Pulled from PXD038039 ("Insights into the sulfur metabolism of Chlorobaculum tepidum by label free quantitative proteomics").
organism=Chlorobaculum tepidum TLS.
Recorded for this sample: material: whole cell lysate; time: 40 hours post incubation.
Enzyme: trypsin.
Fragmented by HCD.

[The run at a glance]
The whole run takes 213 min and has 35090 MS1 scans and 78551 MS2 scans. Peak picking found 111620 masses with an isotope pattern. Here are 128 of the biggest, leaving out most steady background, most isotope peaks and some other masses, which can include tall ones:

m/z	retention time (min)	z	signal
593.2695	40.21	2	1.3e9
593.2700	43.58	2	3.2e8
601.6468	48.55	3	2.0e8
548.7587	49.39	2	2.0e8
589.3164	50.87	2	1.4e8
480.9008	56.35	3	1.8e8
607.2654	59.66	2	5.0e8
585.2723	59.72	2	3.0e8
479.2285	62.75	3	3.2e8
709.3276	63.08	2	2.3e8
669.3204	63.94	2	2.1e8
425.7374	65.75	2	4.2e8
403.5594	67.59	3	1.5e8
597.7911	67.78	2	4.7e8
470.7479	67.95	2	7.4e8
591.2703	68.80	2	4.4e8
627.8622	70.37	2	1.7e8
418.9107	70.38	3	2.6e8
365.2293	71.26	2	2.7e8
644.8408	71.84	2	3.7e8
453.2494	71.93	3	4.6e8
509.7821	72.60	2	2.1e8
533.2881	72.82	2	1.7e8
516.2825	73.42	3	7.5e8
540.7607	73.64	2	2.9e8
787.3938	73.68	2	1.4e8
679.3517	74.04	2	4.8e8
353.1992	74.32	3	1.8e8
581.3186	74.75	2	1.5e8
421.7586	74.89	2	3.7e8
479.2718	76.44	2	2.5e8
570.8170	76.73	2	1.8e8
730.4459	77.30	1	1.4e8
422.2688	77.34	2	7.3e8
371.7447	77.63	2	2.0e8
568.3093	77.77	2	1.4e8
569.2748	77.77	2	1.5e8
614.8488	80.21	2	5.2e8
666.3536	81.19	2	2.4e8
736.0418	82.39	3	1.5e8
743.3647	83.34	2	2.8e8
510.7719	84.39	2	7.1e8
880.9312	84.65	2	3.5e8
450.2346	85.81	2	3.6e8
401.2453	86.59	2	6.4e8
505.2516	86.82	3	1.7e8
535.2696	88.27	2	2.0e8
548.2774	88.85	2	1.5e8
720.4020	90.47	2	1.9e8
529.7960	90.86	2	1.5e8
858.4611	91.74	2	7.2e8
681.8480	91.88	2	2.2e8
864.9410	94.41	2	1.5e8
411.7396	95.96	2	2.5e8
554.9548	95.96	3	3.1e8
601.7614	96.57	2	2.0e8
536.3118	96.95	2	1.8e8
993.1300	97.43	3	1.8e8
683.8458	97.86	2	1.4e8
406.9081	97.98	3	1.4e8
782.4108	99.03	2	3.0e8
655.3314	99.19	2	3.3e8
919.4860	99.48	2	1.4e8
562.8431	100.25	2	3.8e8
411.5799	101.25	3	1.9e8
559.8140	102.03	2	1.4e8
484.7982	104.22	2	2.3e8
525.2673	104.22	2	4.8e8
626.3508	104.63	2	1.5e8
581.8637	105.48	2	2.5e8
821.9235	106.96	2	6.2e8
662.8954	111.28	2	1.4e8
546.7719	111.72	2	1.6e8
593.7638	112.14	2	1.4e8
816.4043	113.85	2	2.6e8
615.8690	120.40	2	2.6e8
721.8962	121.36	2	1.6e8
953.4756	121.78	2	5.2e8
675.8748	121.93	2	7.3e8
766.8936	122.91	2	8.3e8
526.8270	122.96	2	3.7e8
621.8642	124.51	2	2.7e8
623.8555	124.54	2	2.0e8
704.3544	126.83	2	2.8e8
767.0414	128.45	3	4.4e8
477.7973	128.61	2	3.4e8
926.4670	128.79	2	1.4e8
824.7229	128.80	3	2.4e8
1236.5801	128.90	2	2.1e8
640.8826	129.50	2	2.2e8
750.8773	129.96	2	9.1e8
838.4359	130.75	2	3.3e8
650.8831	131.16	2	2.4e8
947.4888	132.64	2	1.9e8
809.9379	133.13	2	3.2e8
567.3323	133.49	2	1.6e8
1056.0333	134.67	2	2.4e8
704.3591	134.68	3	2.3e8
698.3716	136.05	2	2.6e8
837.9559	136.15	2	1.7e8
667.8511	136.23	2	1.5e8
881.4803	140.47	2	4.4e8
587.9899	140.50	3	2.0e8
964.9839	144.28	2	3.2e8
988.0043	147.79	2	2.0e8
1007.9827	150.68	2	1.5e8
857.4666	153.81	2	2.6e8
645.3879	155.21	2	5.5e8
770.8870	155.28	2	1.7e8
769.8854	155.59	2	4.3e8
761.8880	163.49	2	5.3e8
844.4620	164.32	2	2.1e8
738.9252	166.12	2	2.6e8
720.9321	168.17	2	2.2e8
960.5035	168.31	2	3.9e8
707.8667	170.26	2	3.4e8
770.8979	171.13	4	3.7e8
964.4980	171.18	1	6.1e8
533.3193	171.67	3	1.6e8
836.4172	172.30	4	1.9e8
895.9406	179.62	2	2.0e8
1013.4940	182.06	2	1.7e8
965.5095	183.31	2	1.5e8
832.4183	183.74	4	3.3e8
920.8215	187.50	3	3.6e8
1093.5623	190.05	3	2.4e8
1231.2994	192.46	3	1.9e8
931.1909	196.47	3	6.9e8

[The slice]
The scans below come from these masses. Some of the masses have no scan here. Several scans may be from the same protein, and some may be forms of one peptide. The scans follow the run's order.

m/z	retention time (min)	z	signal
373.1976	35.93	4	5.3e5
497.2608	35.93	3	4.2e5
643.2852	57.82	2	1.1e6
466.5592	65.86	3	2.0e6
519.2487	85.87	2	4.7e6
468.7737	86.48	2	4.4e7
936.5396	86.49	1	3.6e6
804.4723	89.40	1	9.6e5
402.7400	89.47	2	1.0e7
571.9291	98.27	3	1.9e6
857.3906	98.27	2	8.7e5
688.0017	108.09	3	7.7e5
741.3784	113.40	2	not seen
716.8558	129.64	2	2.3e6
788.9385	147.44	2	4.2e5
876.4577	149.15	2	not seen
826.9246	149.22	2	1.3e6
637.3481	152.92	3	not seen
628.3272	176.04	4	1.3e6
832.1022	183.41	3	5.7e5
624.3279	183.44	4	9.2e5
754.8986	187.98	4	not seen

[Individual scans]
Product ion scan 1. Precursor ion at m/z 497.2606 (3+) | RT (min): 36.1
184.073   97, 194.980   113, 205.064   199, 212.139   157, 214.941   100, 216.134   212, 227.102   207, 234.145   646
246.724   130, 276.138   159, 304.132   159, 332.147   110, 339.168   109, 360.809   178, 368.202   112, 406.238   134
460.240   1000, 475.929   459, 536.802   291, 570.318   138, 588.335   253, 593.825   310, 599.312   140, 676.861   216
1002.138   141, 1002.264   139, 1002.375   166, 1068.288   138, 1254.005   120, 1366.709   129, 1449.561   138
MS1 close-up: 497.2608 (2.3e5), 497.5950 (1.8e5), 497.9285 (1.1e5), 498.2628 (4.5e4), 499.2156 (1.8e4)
Top candidate: M[Oxidation]GVNKDQIKPESK
Probability correct: 99%
Marked peaks: 460.240 y_4; 234.145 y_2; 475.929 precursor-CH4SO^3; 593.825 y_10^2; 536.802 y_9^2; 588.335 y_5; 216.134 y_2-H2O; 227.102 internal PE; 205.064 b_2; 276.138 a_3; 304.132 b_3; 570.318 y_5-H2O; 406.238 y_7-H2O^2

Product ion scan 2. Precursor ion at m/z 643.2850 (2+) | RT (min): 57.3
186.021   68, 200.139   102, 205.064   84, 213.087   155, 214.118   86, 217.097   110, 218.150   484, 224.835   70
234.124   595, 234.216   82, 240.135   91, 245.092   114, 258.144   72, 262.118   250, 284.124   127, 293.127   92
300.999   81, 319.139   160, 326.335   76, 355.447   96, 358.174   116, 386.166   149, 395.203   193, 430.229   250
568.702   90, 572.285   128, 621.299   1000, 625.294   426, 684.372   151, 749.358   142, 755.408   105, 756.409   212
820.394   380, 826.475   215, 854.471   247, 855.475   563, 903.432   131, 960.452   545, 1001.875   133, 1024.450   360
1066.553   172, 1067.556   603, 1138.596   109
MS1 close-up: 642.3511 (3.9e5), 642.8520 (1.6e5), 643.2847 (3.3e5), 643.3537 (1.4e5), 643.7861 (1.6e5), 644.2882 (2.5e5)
Top candidate: NFGM[Oxidation]AQPEGYR
Probability correct: 99%
Marked peaks: 621.299 y_5; 234.124 a_2; 960.452 y_9-CH4SO; 820.394 y_7; 1024.450 y_9; 262.118 b_2; 395.203 y_3; 319.139 b_3; 749.358 y_6; 903.432 y_8-CH4SO; 284.124 internal PEG; 245.092 b_2-NH3
Probable second peptide in the scan: VVVRDDAVPDAK [z=2] - 218.150 y_2; 430.229 y_4; 755.408 b_7; 854.471 b_8; 1066.553 b_10

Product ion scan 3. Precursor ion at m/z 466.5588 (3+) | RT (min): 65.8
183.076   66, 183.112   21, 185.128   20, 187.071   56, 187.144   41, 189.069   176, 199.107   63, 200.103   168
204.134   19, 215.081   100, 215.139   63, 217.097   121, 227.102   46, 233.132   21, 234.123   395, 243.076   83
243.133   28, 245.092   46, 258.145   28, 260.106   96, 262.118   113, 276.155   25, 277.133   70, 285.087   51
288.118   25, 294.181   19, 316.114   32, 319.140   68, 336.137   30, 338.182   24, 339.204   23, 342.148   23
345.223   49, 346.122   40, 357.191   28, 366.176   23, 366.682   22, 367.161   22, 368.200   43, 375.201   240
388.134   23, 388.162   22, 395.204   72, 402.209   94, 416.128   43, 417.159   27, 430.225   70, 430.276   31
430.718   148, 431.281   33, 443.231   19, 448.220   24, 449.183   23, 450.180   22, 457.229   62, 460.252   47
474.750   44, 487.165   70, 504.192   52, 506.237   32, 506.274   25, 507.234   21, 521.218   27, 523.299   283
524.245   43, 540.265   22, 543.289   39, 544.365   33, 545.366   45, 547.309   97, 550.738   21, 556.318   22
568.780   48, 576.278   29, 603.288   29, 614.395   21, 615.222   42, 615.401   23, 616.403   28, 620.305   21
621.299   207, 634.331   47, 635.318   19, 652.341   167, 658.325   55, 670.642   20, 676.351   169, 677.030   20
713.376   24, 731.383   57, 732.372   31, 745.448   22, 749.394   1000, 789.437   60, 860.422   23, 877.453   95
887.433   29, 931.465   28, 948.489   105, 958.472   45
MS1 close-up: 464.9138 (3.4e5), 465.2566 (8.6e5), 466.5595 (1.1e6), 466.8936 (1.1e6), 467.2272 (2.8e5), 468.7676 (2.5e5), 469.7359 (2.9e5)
Top candidate: NFGMAQPEGYRK
Probability correct: 99%
Marked peaks: 749.394 y_6; 234.123 a_2; 523.299 y_4; 375.201 y_6^2; 189.069 internal GM; 200.103 internal AQ; 652.341 y_5; 430.718 y_7-NH3^2; 262.118 b_2; 948.489 y_8; 260.106 internal GMA; 877.453 y_7; 430.225 y_7-H2O^2; 319.140 b_3; 199.107 internal PE-CO; 731.383 y_6-H2O; 187.071 internal EG; 504.192 b_5-NH3; 568.780 y_10^2; 634.331 y_5-H2O; 227.102 internal PE; 245.092 b_2-NH3; 474.750 y_8^2; 506.237 internal EGYR; 732.372 y_6-NH3; 336.137 internal FGM; 603.288 internal PEGYR; 931.465 y_8-NH3; 521.218 b_5; 506.274 y_4-NH3; 860.422 y_7-NH3; 388.162 internal GMAQ; 540.265 y_9^2; 450.180 b_4; 635.318 y_5-NH3

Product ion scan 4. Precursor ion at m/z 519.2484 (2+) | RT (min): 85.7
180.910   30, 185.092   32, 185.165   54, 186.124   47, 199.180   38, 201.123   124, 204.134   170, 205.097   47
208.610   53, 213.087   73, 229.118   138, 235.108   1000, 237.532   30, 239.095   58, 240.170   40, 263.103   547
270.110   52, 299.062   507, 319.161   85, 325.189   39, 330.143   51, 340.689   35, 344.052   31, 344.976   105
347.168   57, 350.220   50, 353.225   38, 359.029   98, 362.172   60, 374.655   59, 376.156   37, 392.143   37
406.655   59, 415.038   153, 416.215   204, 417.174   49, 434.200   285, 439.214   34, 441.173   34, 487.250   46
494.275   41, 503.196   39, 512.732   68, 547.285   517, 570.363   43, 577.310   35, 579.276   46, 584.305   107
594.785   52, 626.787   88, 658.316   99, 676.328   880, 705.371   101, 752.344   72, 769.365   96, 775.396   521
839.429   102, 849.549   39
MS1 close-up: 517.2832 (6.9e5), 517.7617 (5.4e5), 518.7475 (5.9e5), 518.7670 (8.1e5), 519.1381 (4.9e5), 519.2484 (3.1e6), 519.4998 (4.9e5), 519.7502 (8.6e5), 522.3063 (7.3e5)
Top candidate: DFVELSGDR
Probability correct: 99%
Marked peaks: 235.108 a_2; 676.328 y_6; 263.103 b_2; 775.396 y_7; 547.285 y_5; 434.200 y_4; 229.118 internal VE; 201.123 internal LS; 658.316 y_6-H2O; 362.172 b_3; 347.168 y_3; 330.143 y_3-NH3; 417.174 y_4-NH3
Probable second peptide in the scan: LVHSSESHM[Oxidation]IDLQYPDGK [z=4] - 204.134 y_2; 319.161 y_3; 350.220 b_3; 416.215 y_4; 579.276 y_5

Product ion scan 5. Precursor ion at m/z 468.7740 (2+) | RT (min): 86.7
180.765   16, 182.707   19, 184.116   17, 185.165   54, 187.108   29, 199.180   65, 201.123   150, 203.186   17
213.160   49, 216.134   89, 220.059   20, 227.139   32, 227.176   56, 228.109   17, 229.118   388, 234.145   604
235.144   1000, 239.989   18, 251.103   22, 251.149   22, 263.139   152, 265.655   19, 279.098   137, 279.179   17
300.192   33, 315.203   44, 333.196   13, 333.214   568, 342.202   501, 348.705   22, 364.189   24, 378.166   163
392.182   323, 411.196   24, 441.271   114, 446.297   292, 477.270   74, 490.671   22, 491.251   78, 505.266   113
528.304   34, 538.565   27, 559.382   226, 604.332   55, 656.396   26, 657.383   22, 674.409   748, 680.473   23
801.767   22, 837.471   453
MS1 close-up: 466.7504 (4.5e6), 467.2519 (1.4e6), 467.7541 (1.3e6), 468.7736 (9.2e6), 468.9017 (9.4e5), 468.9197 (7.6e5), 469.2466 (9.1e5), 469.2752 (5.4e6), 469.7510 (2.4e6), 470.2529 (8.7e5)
Top candidate: VYDIIVSK
Probability correct: 99%
Marked peaks: 235.144 a_2; 674.409 y_6; 234.145 y_2; 333.214 y_3; 342.202 internal DII; 837.471 y_7; 229.118 internal DI; 392.182 internal YDI; 446.297 y_4; 559.382 y_5; 378.166 b_3; 263.139 b_2; 201.123 internal DI-CO; 279.098 internal YD; 441.271 internal DIIV; 505.266 internal YDII; 216.134 y_2-H2O; 491.251 b_4; 199.180 internal II-CO; 227.176 internal II; 604.332 b_5; 185.165 internal IV-CO; 213.160 internal IV; 315.203 y_3-H2O; 300.192 internal IVS; 187.108 internal VS; 656.396 y_6-H2O; 657.383 y_6-NH3; 251.103 internal YD-CO

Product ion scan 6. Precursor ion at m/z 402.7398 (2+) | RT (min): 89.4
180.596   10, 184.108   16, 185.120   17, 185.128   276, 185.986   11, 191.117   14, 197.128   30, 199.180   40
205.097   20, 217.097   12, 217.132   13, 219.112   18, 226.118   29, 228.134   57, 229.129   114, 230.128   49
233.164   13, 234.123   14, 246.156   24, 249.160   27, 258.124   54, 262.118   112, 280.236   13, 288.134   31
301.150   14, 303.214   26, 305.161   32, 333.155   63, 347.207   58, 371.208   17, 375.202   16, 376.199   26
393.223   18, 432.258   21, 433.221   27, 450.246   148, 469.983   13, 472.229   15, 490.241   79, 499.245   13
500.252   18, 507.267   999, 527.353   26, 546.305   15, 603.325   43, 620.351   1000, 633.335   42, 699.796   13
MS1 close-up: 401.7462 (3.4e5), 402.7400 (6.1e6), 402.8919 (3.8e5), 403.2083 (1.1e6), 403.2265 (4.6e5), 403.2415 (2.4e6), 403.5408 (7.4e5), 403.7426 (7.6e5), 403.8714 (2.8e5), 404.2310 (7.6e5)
Top candidate: AIIGGFAR
Probability correct: 99%
Marked peaks: 620.351 y_6; 507.267 y_5; 185.128 b_2; 450.246 y_4; 229.129 y_2-NH3; 262.118 internal GGF; 490.241 y_5-NH3; 333.155 internal GGFA; 228.134 internal IGG; 603.325 y_6-NH3; 433.221 y_4-NH3; 376.199 y_3-NH3; 246.156 y_2; 205.097 internal GF; 393.223 y_3; 219.112 internal FA; 375.202 internal IGGF; 191.117 internal FA-CO

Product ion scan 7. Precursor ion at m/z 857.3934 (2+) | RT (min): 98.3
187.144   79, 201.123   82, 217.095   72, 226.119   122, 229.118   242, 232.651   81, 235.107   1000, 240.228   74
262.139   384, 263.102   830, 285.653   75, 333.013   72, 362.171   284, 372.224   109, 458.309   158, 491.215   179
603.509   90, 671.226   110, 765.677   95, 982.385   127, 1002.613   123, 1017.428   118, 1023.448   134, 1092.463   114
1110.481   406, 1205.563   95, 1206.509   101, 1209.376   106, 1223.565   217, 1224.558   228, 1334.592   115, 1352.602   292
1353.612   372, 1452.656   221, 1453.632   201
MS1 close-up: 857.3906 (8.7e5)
Against scan 4, this peptide measures about 676.29 Da heavier. The peaks in common include that scan's b_2 and b_3. Moved by the same mass: that scan's y_3 to 1023.448 (y_9 here), y_4 to 1110.481 (y_10 here), y_5 to 1223.565 (y_11 here), y_6 to 1352.602 (y_12 here).
Top candidate: DFVELSGDRNFGDDK
Probability correct: 90%
Marked peaks: 235.107 a_2; 263.102 b_2; 1110.481 y_10; 262.139 y_2; 1353.612 y_12+i; 1352.602 y_12; 362.171 b_3; 229.118 internal VE; 1223.565 y_11; 491.215 b_4; 1023.448 y_9; 1334.592 y_12-H2O; 1092.463 y_10-H2O; 1205.563 y_11-H2O; 201.123 internal LS

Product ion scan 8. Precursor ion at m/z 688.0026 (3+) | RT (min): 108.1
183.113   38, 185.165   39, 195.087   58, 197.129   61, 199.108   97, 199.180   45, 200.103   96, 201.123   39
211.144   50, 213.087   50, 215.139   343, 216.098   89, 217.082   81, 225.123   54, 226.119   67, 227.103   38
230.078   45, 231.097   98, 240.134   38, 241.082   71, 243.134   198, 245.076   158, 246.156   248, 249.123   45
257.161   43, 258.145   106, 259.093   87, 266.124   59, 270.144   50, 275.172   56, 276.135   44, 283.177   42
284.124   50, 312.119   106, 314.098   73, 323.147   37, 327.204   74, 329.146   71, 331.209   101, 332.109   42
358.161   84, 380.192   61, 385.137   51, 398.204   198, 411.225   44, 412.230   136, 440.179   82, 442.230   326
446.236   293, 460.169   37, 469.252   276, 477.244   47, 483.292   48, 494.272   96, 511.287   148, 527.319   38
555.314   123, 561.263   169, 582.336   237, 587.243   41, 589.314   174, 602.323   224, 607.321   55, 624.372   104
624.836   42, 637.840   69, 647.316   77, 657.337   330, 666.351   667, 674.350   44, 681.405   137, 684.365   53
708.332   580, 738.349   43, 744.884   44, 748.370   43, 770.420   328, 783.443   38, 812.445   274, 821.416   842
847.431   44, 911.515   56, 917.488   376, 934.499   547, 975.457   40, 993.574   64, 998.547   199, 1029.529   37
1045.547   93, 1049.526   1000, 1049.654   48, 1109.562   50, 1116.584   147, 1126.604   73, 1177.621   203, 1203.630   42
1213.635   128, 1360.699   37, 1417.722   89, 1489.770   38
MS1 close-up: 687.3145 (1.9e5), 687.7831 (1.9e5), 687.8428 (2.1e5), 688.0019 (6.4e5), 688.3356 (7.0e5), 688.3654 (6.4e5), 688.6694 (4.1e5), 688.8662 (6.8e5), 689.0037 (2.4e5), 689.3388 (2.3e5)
Top candidate: LEDESAGFSQSVMVIGHQK
Probability correct: 99%
Marked peaks: 215.139 a_2; 469.252 y_4; 812.445 y_7; 582.336 y_5; 998.547 y_9; 243.134 b_2; 681.405 y_6; 412.230 y_3; 1213.635 y_11; 258.145 y_2-NH3; 1417.722 y_13; 358.161 b_3; 1126.604 y_10; 911.515 y_8; 275.172 y_2; 607.321 y_11^2; 225.123 b_2-H2O; 744.884 y_14^2; 257.161 y_2-H2O; 1360.699 y_12
Probable second peptide in the scan: EEAQFIYYGVR [z=2] - 259.093 b_2; 331.209 y_3; 494.272 y_4; 657.337 y_5; 770.420 y_6; 917.488 y_7; 1045.547 y_8; 1116.584 y_9

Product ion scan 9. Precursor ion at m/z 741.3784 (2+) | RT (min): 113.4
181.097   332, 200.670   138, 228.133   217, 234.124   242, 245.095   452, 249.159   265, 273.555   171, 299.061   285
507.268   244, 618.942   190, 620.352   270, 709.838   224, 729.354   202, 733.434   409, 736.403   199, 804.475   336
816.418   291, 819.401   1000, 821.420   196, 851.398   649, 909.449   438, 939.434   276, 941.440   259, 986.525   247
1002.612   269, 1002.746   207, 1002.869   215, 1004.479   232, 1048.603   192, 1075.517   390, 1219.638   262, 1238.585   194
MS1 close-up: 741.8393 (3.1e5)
Top candidate: NFGDDKAIIGGFAR isolated at M+1
Probability correct: 85%
Marked peaks: 245.095 b_2-NH3; 733.434 y_7; 804.475 y_8; 620.352 y_6; 1219.638 y_12; 507.268 y_5; 234.124 a_2; 228.133 internal IGG

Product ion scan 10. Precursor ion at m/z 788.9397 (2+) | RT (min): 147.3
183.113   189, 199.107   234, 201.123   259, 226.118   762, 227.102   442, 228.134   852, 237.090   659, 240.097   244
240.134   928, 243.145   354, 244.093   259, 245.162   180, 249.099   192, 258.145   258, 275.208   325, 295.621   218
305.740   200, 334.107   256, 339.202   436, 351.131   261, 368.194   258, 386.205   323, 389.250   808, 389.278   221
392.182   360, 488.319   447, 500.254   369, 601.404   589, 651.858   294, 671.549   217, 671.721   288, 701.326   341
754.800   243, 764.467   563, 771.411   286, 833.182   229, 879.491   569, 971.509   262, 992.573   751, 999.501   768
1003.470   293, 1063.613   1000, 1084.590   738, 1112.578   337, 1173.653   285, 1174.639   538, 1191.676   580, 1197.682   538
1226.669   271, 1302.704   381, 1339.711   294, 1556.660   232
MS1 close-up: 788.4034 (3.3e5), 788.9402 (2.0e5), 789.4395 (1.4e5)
Top candidate: GTVQQAIDYIVNKK
Probability correct: 99%
Marked peaks: 1063.613 y_9; 240.134 b_3-H2O; 228.134 internal VQ; 389.250 y_3; 992.573 y_8; 601.404 y_5; 1191.676 y_10; 879.491 y_7; 764.467 y_6; 1174.639 y_10-NH3; 488.319 y_4; 1302.704 y_11-NH3; 392.182 internal IDY; 243.145 internal NK; 275.208 y_2; 386.205 b_4; 651.858 y_11-NH3^2; 1173.653 y_10-H2O; 201.123 internal TV; 368.194 b_4-H2O; 258.145 b_3; 183.113 internal TV-H2O

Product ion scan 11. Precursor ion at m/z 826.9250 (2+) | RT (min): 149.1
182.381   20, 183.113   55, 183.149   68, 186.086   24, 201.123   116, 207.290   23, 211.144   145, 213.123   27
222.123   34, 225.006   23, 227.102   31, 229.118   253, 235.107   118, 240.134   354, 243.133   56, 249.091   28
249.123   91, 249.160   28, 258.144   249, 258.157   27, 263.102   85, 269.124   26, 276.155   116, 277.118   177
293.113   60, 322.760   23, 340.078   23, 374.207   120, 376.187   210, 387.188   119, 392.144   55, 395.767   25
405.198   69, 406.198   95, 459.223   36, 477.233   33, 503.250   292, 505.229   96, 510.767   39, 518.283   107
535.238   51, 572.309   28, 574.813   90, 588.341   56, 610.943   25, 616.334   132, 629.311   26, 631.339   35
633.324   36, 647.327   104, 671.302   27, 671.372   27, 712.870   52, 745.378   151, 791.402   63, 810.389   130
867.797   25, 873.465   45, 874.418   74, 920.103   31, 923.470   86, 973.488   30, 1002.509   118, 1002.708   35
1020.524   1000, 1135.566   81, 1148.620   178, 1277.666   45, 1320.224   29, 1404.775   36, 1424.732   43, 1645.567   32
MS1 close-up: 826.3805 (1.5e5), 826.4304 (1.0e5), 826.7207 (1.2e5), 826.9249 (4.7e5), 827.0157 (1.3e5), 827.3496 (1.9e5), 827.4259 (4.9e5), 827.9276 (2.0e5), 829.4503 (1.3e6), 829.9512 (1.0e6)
Top candidate: LDFEKPLYELEEK
Probability correct: 99%
Marked peaks: 1020.524 y_8; 503.250 internal PLYE; 229.118 b_2; 258.144 y_2-H2O; 376.187 b_3; 1148.620 y_9; 277.118 internal FE; 745.378 internal PLYELE; 211.144 internal PL; 616.334 internal PLYEL; 810.389 y_6; 374.207 internal PLY; 387.188 y_3-H2O; 235.107 internal DF-CO; 1002.509 y_8-H2O; 276.155 y_2; 201.123 a_2; 518.283 y_4; 647.327 y_5; 505.229 b_4; 406.198 internal LYE; 249.123 internal FE-CO; 574.813 y_9^2; 923.470 y_7; 263.102 internal DF; 1135.566 b_9; 405.198 y_3; 183.149 internal PL-CO; 293.113 internal YE; 243.133 internal EL; 392.144 internal DFE; 712.870 y_11^2; 535.238 internal YELE; 1277.666 y_10; 1424.732 y_11; 510.767 y_8^2; 633.324 b_5; 477.233 a_4; 629.311 y_5-H2O

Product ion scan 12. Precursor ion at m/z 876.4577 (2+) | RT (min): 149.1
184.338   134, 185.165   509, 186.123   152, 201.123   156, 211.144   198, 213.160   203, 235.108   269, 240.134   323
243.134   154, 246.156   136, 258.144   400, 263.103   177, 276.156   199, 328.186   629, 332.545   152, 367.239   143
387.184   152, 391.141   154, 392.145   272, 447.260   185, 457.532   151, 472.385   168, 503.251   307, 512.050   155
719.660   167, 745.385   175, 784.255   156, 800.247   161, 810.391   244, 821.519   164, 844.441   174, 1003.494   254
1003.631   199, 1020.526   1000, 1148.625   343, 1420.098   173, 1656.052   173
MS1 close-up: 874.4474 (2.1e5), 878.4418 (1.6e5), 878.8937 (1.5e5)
Against scan 11, the neutral mass is about 99.07 Da heavier. The peaks in common include scan 11's y_2, y_6, y_8 and y_9. Moved by the same mass: scan 11's b_2 to 328.186 (b_3 here).
Top candidate: VLDFEKPLYELEEK
Probability correct: 90%
Marked peaks: 1020.526 y_8; 328.186 b_3; 185.165 a_2; 258.144 y_2-H2O; 1148.625 y_9; 503.251 internal PLYE; 392.145 internal DFE; 235.108 internal DF-CO; 1003.494 y_8-NH3; 810.391 y_6; 213.160 b_2; 276.156 y_2; 211.144 internal PL; 263.103 internal DF; 243.134 internal EL; 387.184 y_3-H2O

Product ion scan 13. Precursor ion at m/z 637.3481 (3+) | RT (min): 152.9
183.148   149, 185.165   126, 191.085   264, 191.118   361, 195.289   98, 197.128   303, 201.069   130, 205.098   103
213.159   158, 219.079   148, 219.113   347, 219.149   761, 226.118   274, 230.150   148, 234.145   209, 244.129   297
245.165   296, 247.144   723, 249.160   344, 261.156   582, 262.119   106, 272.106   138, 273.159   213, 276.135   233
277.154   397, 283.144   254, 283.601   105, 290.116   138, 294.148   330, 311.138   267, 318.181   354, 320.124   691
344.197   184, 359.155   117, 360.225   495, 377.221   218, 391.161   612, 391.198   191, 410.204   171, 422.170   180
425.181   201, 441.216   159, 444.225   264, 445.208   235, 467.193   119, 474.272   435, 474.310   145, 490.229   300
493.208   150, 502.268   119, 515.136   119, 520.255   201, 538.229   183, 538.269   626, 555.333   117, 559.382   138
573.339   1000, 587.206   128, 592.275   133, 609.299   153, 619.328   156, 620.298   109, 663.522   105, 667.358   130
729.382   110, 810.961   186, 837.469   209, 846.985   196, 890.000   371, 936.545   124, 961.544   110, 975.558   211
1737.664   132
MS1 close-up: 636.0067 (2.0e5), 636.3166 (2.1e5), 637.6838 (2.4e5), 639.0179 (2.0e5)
Relative to scan 5, this peptide measures about 973.49 Da heavier. Recurring here: that scan's y_2, y_5 and y_7.
Top candidate: MSAAEIKDKVYDIIVSK
Probability correct: 90%
Marked peaks: 890.000 y_16^2; 191.085 a_2; 837.469 y_7; 234.145 y_2; 810.961 y_14^2; 219.079 b_2; 290.116 b_3; 559.382 y_5; 272.106 b_3-H2O; 201.069 b_2-H2O; 936.545 y_8; 262.119 a_3

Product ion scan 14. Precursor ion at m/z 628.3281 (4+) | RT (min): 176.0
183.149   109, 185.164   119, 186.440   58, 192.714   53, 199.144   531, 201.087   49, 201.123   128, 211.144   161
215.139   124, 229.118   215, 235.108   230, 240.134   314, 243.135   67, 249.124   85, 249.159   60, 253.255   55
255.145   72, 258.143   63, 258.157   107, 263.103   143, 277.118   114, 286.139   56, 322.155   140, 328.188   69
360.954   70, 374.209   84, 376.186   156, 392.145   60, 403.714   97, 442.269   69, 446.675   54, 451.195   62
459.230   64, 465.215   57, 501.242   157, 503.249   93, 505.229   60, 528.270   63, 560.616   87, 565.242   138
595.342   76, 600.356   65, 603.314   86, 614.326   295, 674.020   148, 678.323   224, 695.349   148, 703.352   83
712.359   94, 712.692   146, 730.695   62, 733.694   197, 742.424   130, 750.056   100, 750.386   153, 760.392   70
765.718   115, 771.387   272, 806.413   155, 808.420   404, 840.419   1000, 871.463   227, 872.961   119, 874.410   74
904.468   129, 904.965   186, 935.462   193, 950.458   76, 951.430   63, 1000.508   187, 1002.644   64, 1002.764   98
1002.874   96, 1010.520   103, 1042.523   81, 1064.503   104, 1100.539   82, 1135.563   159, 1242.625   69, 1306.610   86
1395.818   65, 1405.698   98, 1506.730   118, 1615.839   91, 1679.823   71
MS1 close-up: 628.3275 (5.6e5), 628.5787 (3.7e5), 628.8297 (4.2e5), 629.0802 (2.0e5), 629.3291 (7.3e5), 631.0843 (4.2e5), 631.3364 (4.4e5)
Top candidate: VVLDFEKPLYELEEKLNEM[Oxidation]R
Probability correct: 99%
Marked peaks: 840.419 y_13^2; 199.144 b_2; 808.420 y_13-CH4SO^2; 614.326 y_5-CH4SO; 771.387 y_18^3; 871.463 y_7-CH4SO; 678.323 y_5; 733.694 y_17^3; 935.462 y_7; 1000.508 y_8-CH4SO; 904.965 y_14^2+i; 501.242 y_4-CH4SO; 376.186 internal LDF; 806.413 y_6; 695.349 y_16^3; 322.155 y_2; 565.242 y_4; 742.424 y_6-CH4SO; 904.468 y_14^2; 258.157 y_2-CH4SO; 1064.503 y_8; 1010.520 y_16-CH4SO^2; 1405.698 y_11-CH4SO; 403.714 y_6^2; 503.249 internal PLYE; 1615.839 y_13-CH4SO; 560.616 y_13^3; 603.314 y_14^3; 374.209 internal PLY; 1042.523 y_16^2; 1679.823 y_13; 1242.625 y_10-CH4SO; 328.188 internal VLD; 459.230 y_7-H2O^2; 528.270 y_12^3; 451.195 y_3; 392.145 internal DFE; 505.229 internal LDFE

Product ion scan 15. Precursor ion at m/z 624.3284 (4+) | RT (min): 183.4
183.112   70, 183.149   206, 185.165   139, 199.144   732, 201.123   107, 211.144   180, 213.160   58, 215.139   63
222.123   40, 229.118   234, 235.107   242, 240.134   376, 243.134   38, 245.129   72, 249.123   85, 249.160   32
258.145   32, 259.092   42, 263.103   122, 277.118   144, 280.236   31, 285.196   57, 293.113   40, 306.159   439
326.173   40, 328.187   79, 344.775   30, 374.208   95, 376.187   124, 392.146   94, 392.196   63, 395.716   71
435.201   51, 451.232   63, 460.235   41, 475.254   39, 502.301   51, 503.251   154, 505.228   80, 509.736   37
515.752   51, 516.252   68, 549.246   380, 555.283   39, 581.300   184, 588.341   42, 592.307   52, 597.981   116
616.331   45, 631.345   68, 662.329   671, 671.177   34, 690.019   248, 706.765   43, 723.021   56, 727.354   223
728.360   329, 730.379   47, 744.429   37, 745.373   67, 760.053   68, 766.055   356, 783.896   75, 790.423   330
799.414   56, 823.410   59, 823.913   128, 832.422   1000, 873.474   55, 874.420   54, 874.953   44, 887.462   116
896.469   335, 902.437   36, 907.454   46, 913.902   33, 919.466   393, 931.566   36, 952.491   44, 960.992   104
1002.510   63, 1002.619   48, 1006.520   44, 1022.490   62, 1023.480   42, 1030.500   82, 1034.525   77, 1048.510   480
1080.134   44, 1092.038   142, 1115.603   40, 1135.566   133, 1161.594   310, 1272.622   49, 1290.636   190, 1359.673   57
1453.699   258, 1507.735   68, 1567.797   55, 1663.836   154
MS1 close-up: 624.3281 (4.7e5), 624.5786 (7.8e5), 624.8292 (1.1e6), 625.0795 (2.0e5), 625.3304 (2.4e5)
Against scan 14, the neutral mass is about 16.00 Da lighter. The peaks in common include that scan's b_2. Moved by the same mass: that scan's y_2 to 306.159, y_3 to 435.201, y_4 to 549.246, y_5 to 662.329, y_6 to 790.423.
Top candidate: VVLDFEKPLYELEEKLNEMR
Probability correct: 99%
Marked peaks: 832.422 y_13^2; 199.144 b_2; 662.329 y_5; 1048.510 y_8; 306.159 y_2; 919.466 y_7; 549.246 y_4; 240.134 internal EK-H2O; 766.055 y_18^3; 896.469 y_14^2; 790.423 y_6; 728.360 y_17^3; 1161.594 y_9; 1453.699 y_11; 690.019 y_16^3; 235.107 internal DF-CO; 229.118 internal LD; 727.354 y_11^2; 183.149 internal PL-CO; 1290.636 y_10; 581.300 y_9^2; 211.144 internal PL; 503.251 internal PLYE; 1663.836 y_13; 277.118 internal FE; 1092.038 y_17^2; 185.165 internal VL-CO; 823.913 y_13-NH3^2; 376.187 internal LDF; 263.103 internal DF; 597.981 y_14^3; 887.462 y_14-H2O^2; 201.123 internal LD-CO; 960.992 y_15^2; 374.208 internal PLY; 392.146 internal DFE; 249.123 internal FE-CO; 1030.500 y_8-H2O; 505.228 internal LDFE; 328.187 internal VLD; 1034.525 y_16^2; 783.896 y_12^2; 395.716 y_6^2; 745.373 internal PLYELE; 215.139 internal EL-CO; 451.232 y_7-H2O^2; 823.410 y_13-H2O^2; 213.160 internal VL; 502.301 internal KPLY; 515.752 y_8-H2O^2; 435.201 y_3; 1272.622 y_10-H2O; 730.379 b_18^3; 616.331 internal PLYEL; 259.092 internal EE; 460.235 y_7^2; 293.113 internal YE; 555.283 y_13^3; 475.254 internal VLDF; 243.134 internal EL; 902.437 y_7-NH3; 258.145 internal EK

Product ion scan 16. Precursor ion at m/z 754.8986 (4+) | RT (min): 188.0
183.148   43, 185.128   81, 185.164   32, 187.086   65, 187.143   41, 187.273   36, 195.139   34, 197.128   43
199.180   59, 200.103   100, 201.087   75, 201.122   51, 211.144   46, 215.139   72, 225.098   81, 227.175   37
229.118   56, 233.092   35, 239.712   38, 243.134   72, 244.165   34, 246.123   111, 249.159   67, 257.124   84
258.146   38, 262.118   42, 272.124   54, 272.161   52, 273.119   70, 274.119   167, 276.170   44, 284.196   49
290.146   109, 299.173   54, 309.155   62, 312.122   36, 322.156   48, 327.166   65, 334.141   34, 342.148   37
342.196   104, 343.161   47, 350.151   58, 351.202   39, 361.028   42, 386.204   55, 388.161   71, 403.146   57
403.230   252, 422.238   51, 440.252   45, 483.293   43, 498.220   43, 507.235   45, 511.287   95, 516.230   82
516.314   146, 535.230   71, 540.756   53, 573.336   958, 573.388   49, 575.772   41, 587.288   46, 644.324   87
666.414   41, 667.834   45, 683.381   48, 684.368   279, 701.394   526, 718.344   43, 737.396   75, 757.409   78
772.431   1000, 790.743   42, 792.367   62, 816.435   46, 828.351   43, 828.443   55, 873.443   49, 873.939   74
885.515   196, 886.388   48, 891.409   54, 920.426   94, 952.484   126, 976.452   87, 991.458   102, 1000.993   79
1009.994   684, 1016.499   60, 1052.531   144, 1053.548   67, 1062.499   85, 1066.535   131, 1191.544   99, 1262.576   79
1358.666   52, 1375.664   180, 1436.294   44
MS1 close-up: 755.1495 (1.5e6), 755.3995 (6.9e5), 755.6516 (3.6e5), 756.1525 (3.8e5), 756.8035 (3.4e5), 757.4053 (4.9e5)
Top candidate: SWNFKEQAAEALKLTADDLLAQGIIDR
Probability correct: 99%
Marked peaks: 772.431 y_7; 573.336 y_5; 1009.994 b_18^2; 701.394 y_6; 684.368 y_6-NH3; 403.230 y_3; 885.515 y_8; 1375.664 b_12; 274.119 b_2; 516.314 y_4; 1066.535 b_19^2; 952.484 b_17^2; 246.123 a_2; 290.146 y_2; 342.196 y_6-H2O^2; 991.458 b_8; 200.103 internal QA; 1191.544 b_10; 920.426 b_7; 1062.499 b_9; 257.124 internal AQG; 185.128 internal AL; 1262.576 b_11; 1000.993 b_18-H2O^2; 757.409 y_14^2; 201.087 internal AE; 215.139 internal LT; 388.161 b_3; 535.230 b_4; 273.119 y_2-NH3; 792.367 b_6; 199.180 internal LL-CO; 403.146 internal TADD; 229.118 internal DL; 386.204 y_3-NH3; 299.173 internal QGI; 272.124 internal AAE; 201.122 internal DL-CO; 284.196 internal GII; 683.381 y_6-H2O; 343.161 internal AAEA; 507.235 a_4; 276.170 internal FK; 197.128 internal LT-H2O; 262.118 internal NF; 187.143 internal LT-CO; 351.202 y_6^2; 258.146 internal KE; 227.175 internal LL

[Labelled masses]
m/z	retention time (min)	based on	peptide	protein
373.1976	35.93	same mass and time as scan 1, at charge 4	M[Oxidation]GVNKDQIKPESK	acpP
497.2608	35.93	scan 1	M[Oxidation]GVNKDQIKPESK	acpP
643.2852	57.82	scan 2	NFGM[Oxidation]AQPEGYR	accA
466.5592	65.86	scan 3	NFGMAQPEGYRK	accA
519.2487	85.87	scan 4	DFVELSGDR	accA
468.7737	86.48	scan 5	VYDIIVSK	acpP
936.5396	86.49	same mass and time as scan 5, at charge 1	VYDIIVSK	acpP
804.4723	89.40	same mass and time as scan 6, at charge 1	AIIGGFAR	accA
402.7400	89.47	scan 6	AIIGGFAR	accA
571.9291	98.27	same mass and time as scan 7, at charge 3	DFVELSGDRNFGDDK	accA
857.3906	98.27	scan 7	DFVELSGDRNFGDDK	accA
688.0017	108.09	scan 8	LEDESAGFSQSVMVIGHQK	accA
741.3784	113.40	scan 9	NFGDDKAIIGGFAR isolated at M+1	accA
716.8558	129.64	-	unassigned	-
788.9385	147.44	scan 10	GTVQQAIDYIVNKK	acpP
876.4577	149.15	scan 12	VLDFEKPLYELEEK	accA
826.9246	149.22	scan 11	LDFEKPLYELEEK	accA
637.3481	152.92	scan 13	MSAAEIKDKVYDIIVSK	acpP
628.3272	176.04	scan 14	VVLDFEKPLYELEEKLNEM[Oxidation]R	accA
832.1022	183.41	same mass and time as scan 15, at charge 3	VVLDFEKPLYELEEKLNEMR	accA
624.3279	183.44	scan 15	VVLDFEKPLYELEEKLNEMR	accA
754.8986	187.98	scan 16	SWNFKEQAAEALKLTADDLLAQGIIDR	accA

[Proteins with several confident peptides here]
- Scans 1, 5, 10 and 13: 4 peptides of Acyl carrier protein (acpP, Q8KAN9). These scans cover residues 1-30 and 66-79 of its 81 residues.
- Scans 2, 3, 4, 6, 7, 8, 9, 11, 12, 14, 15 and 16: 11 peptides of Acetyl-coenzyme A carboxylase carboxyl transferase subunit alpha (accA, Q8KG09). These scans cover residues 5-24, 91-132, 143-154 and 252-278 of its 334 residues.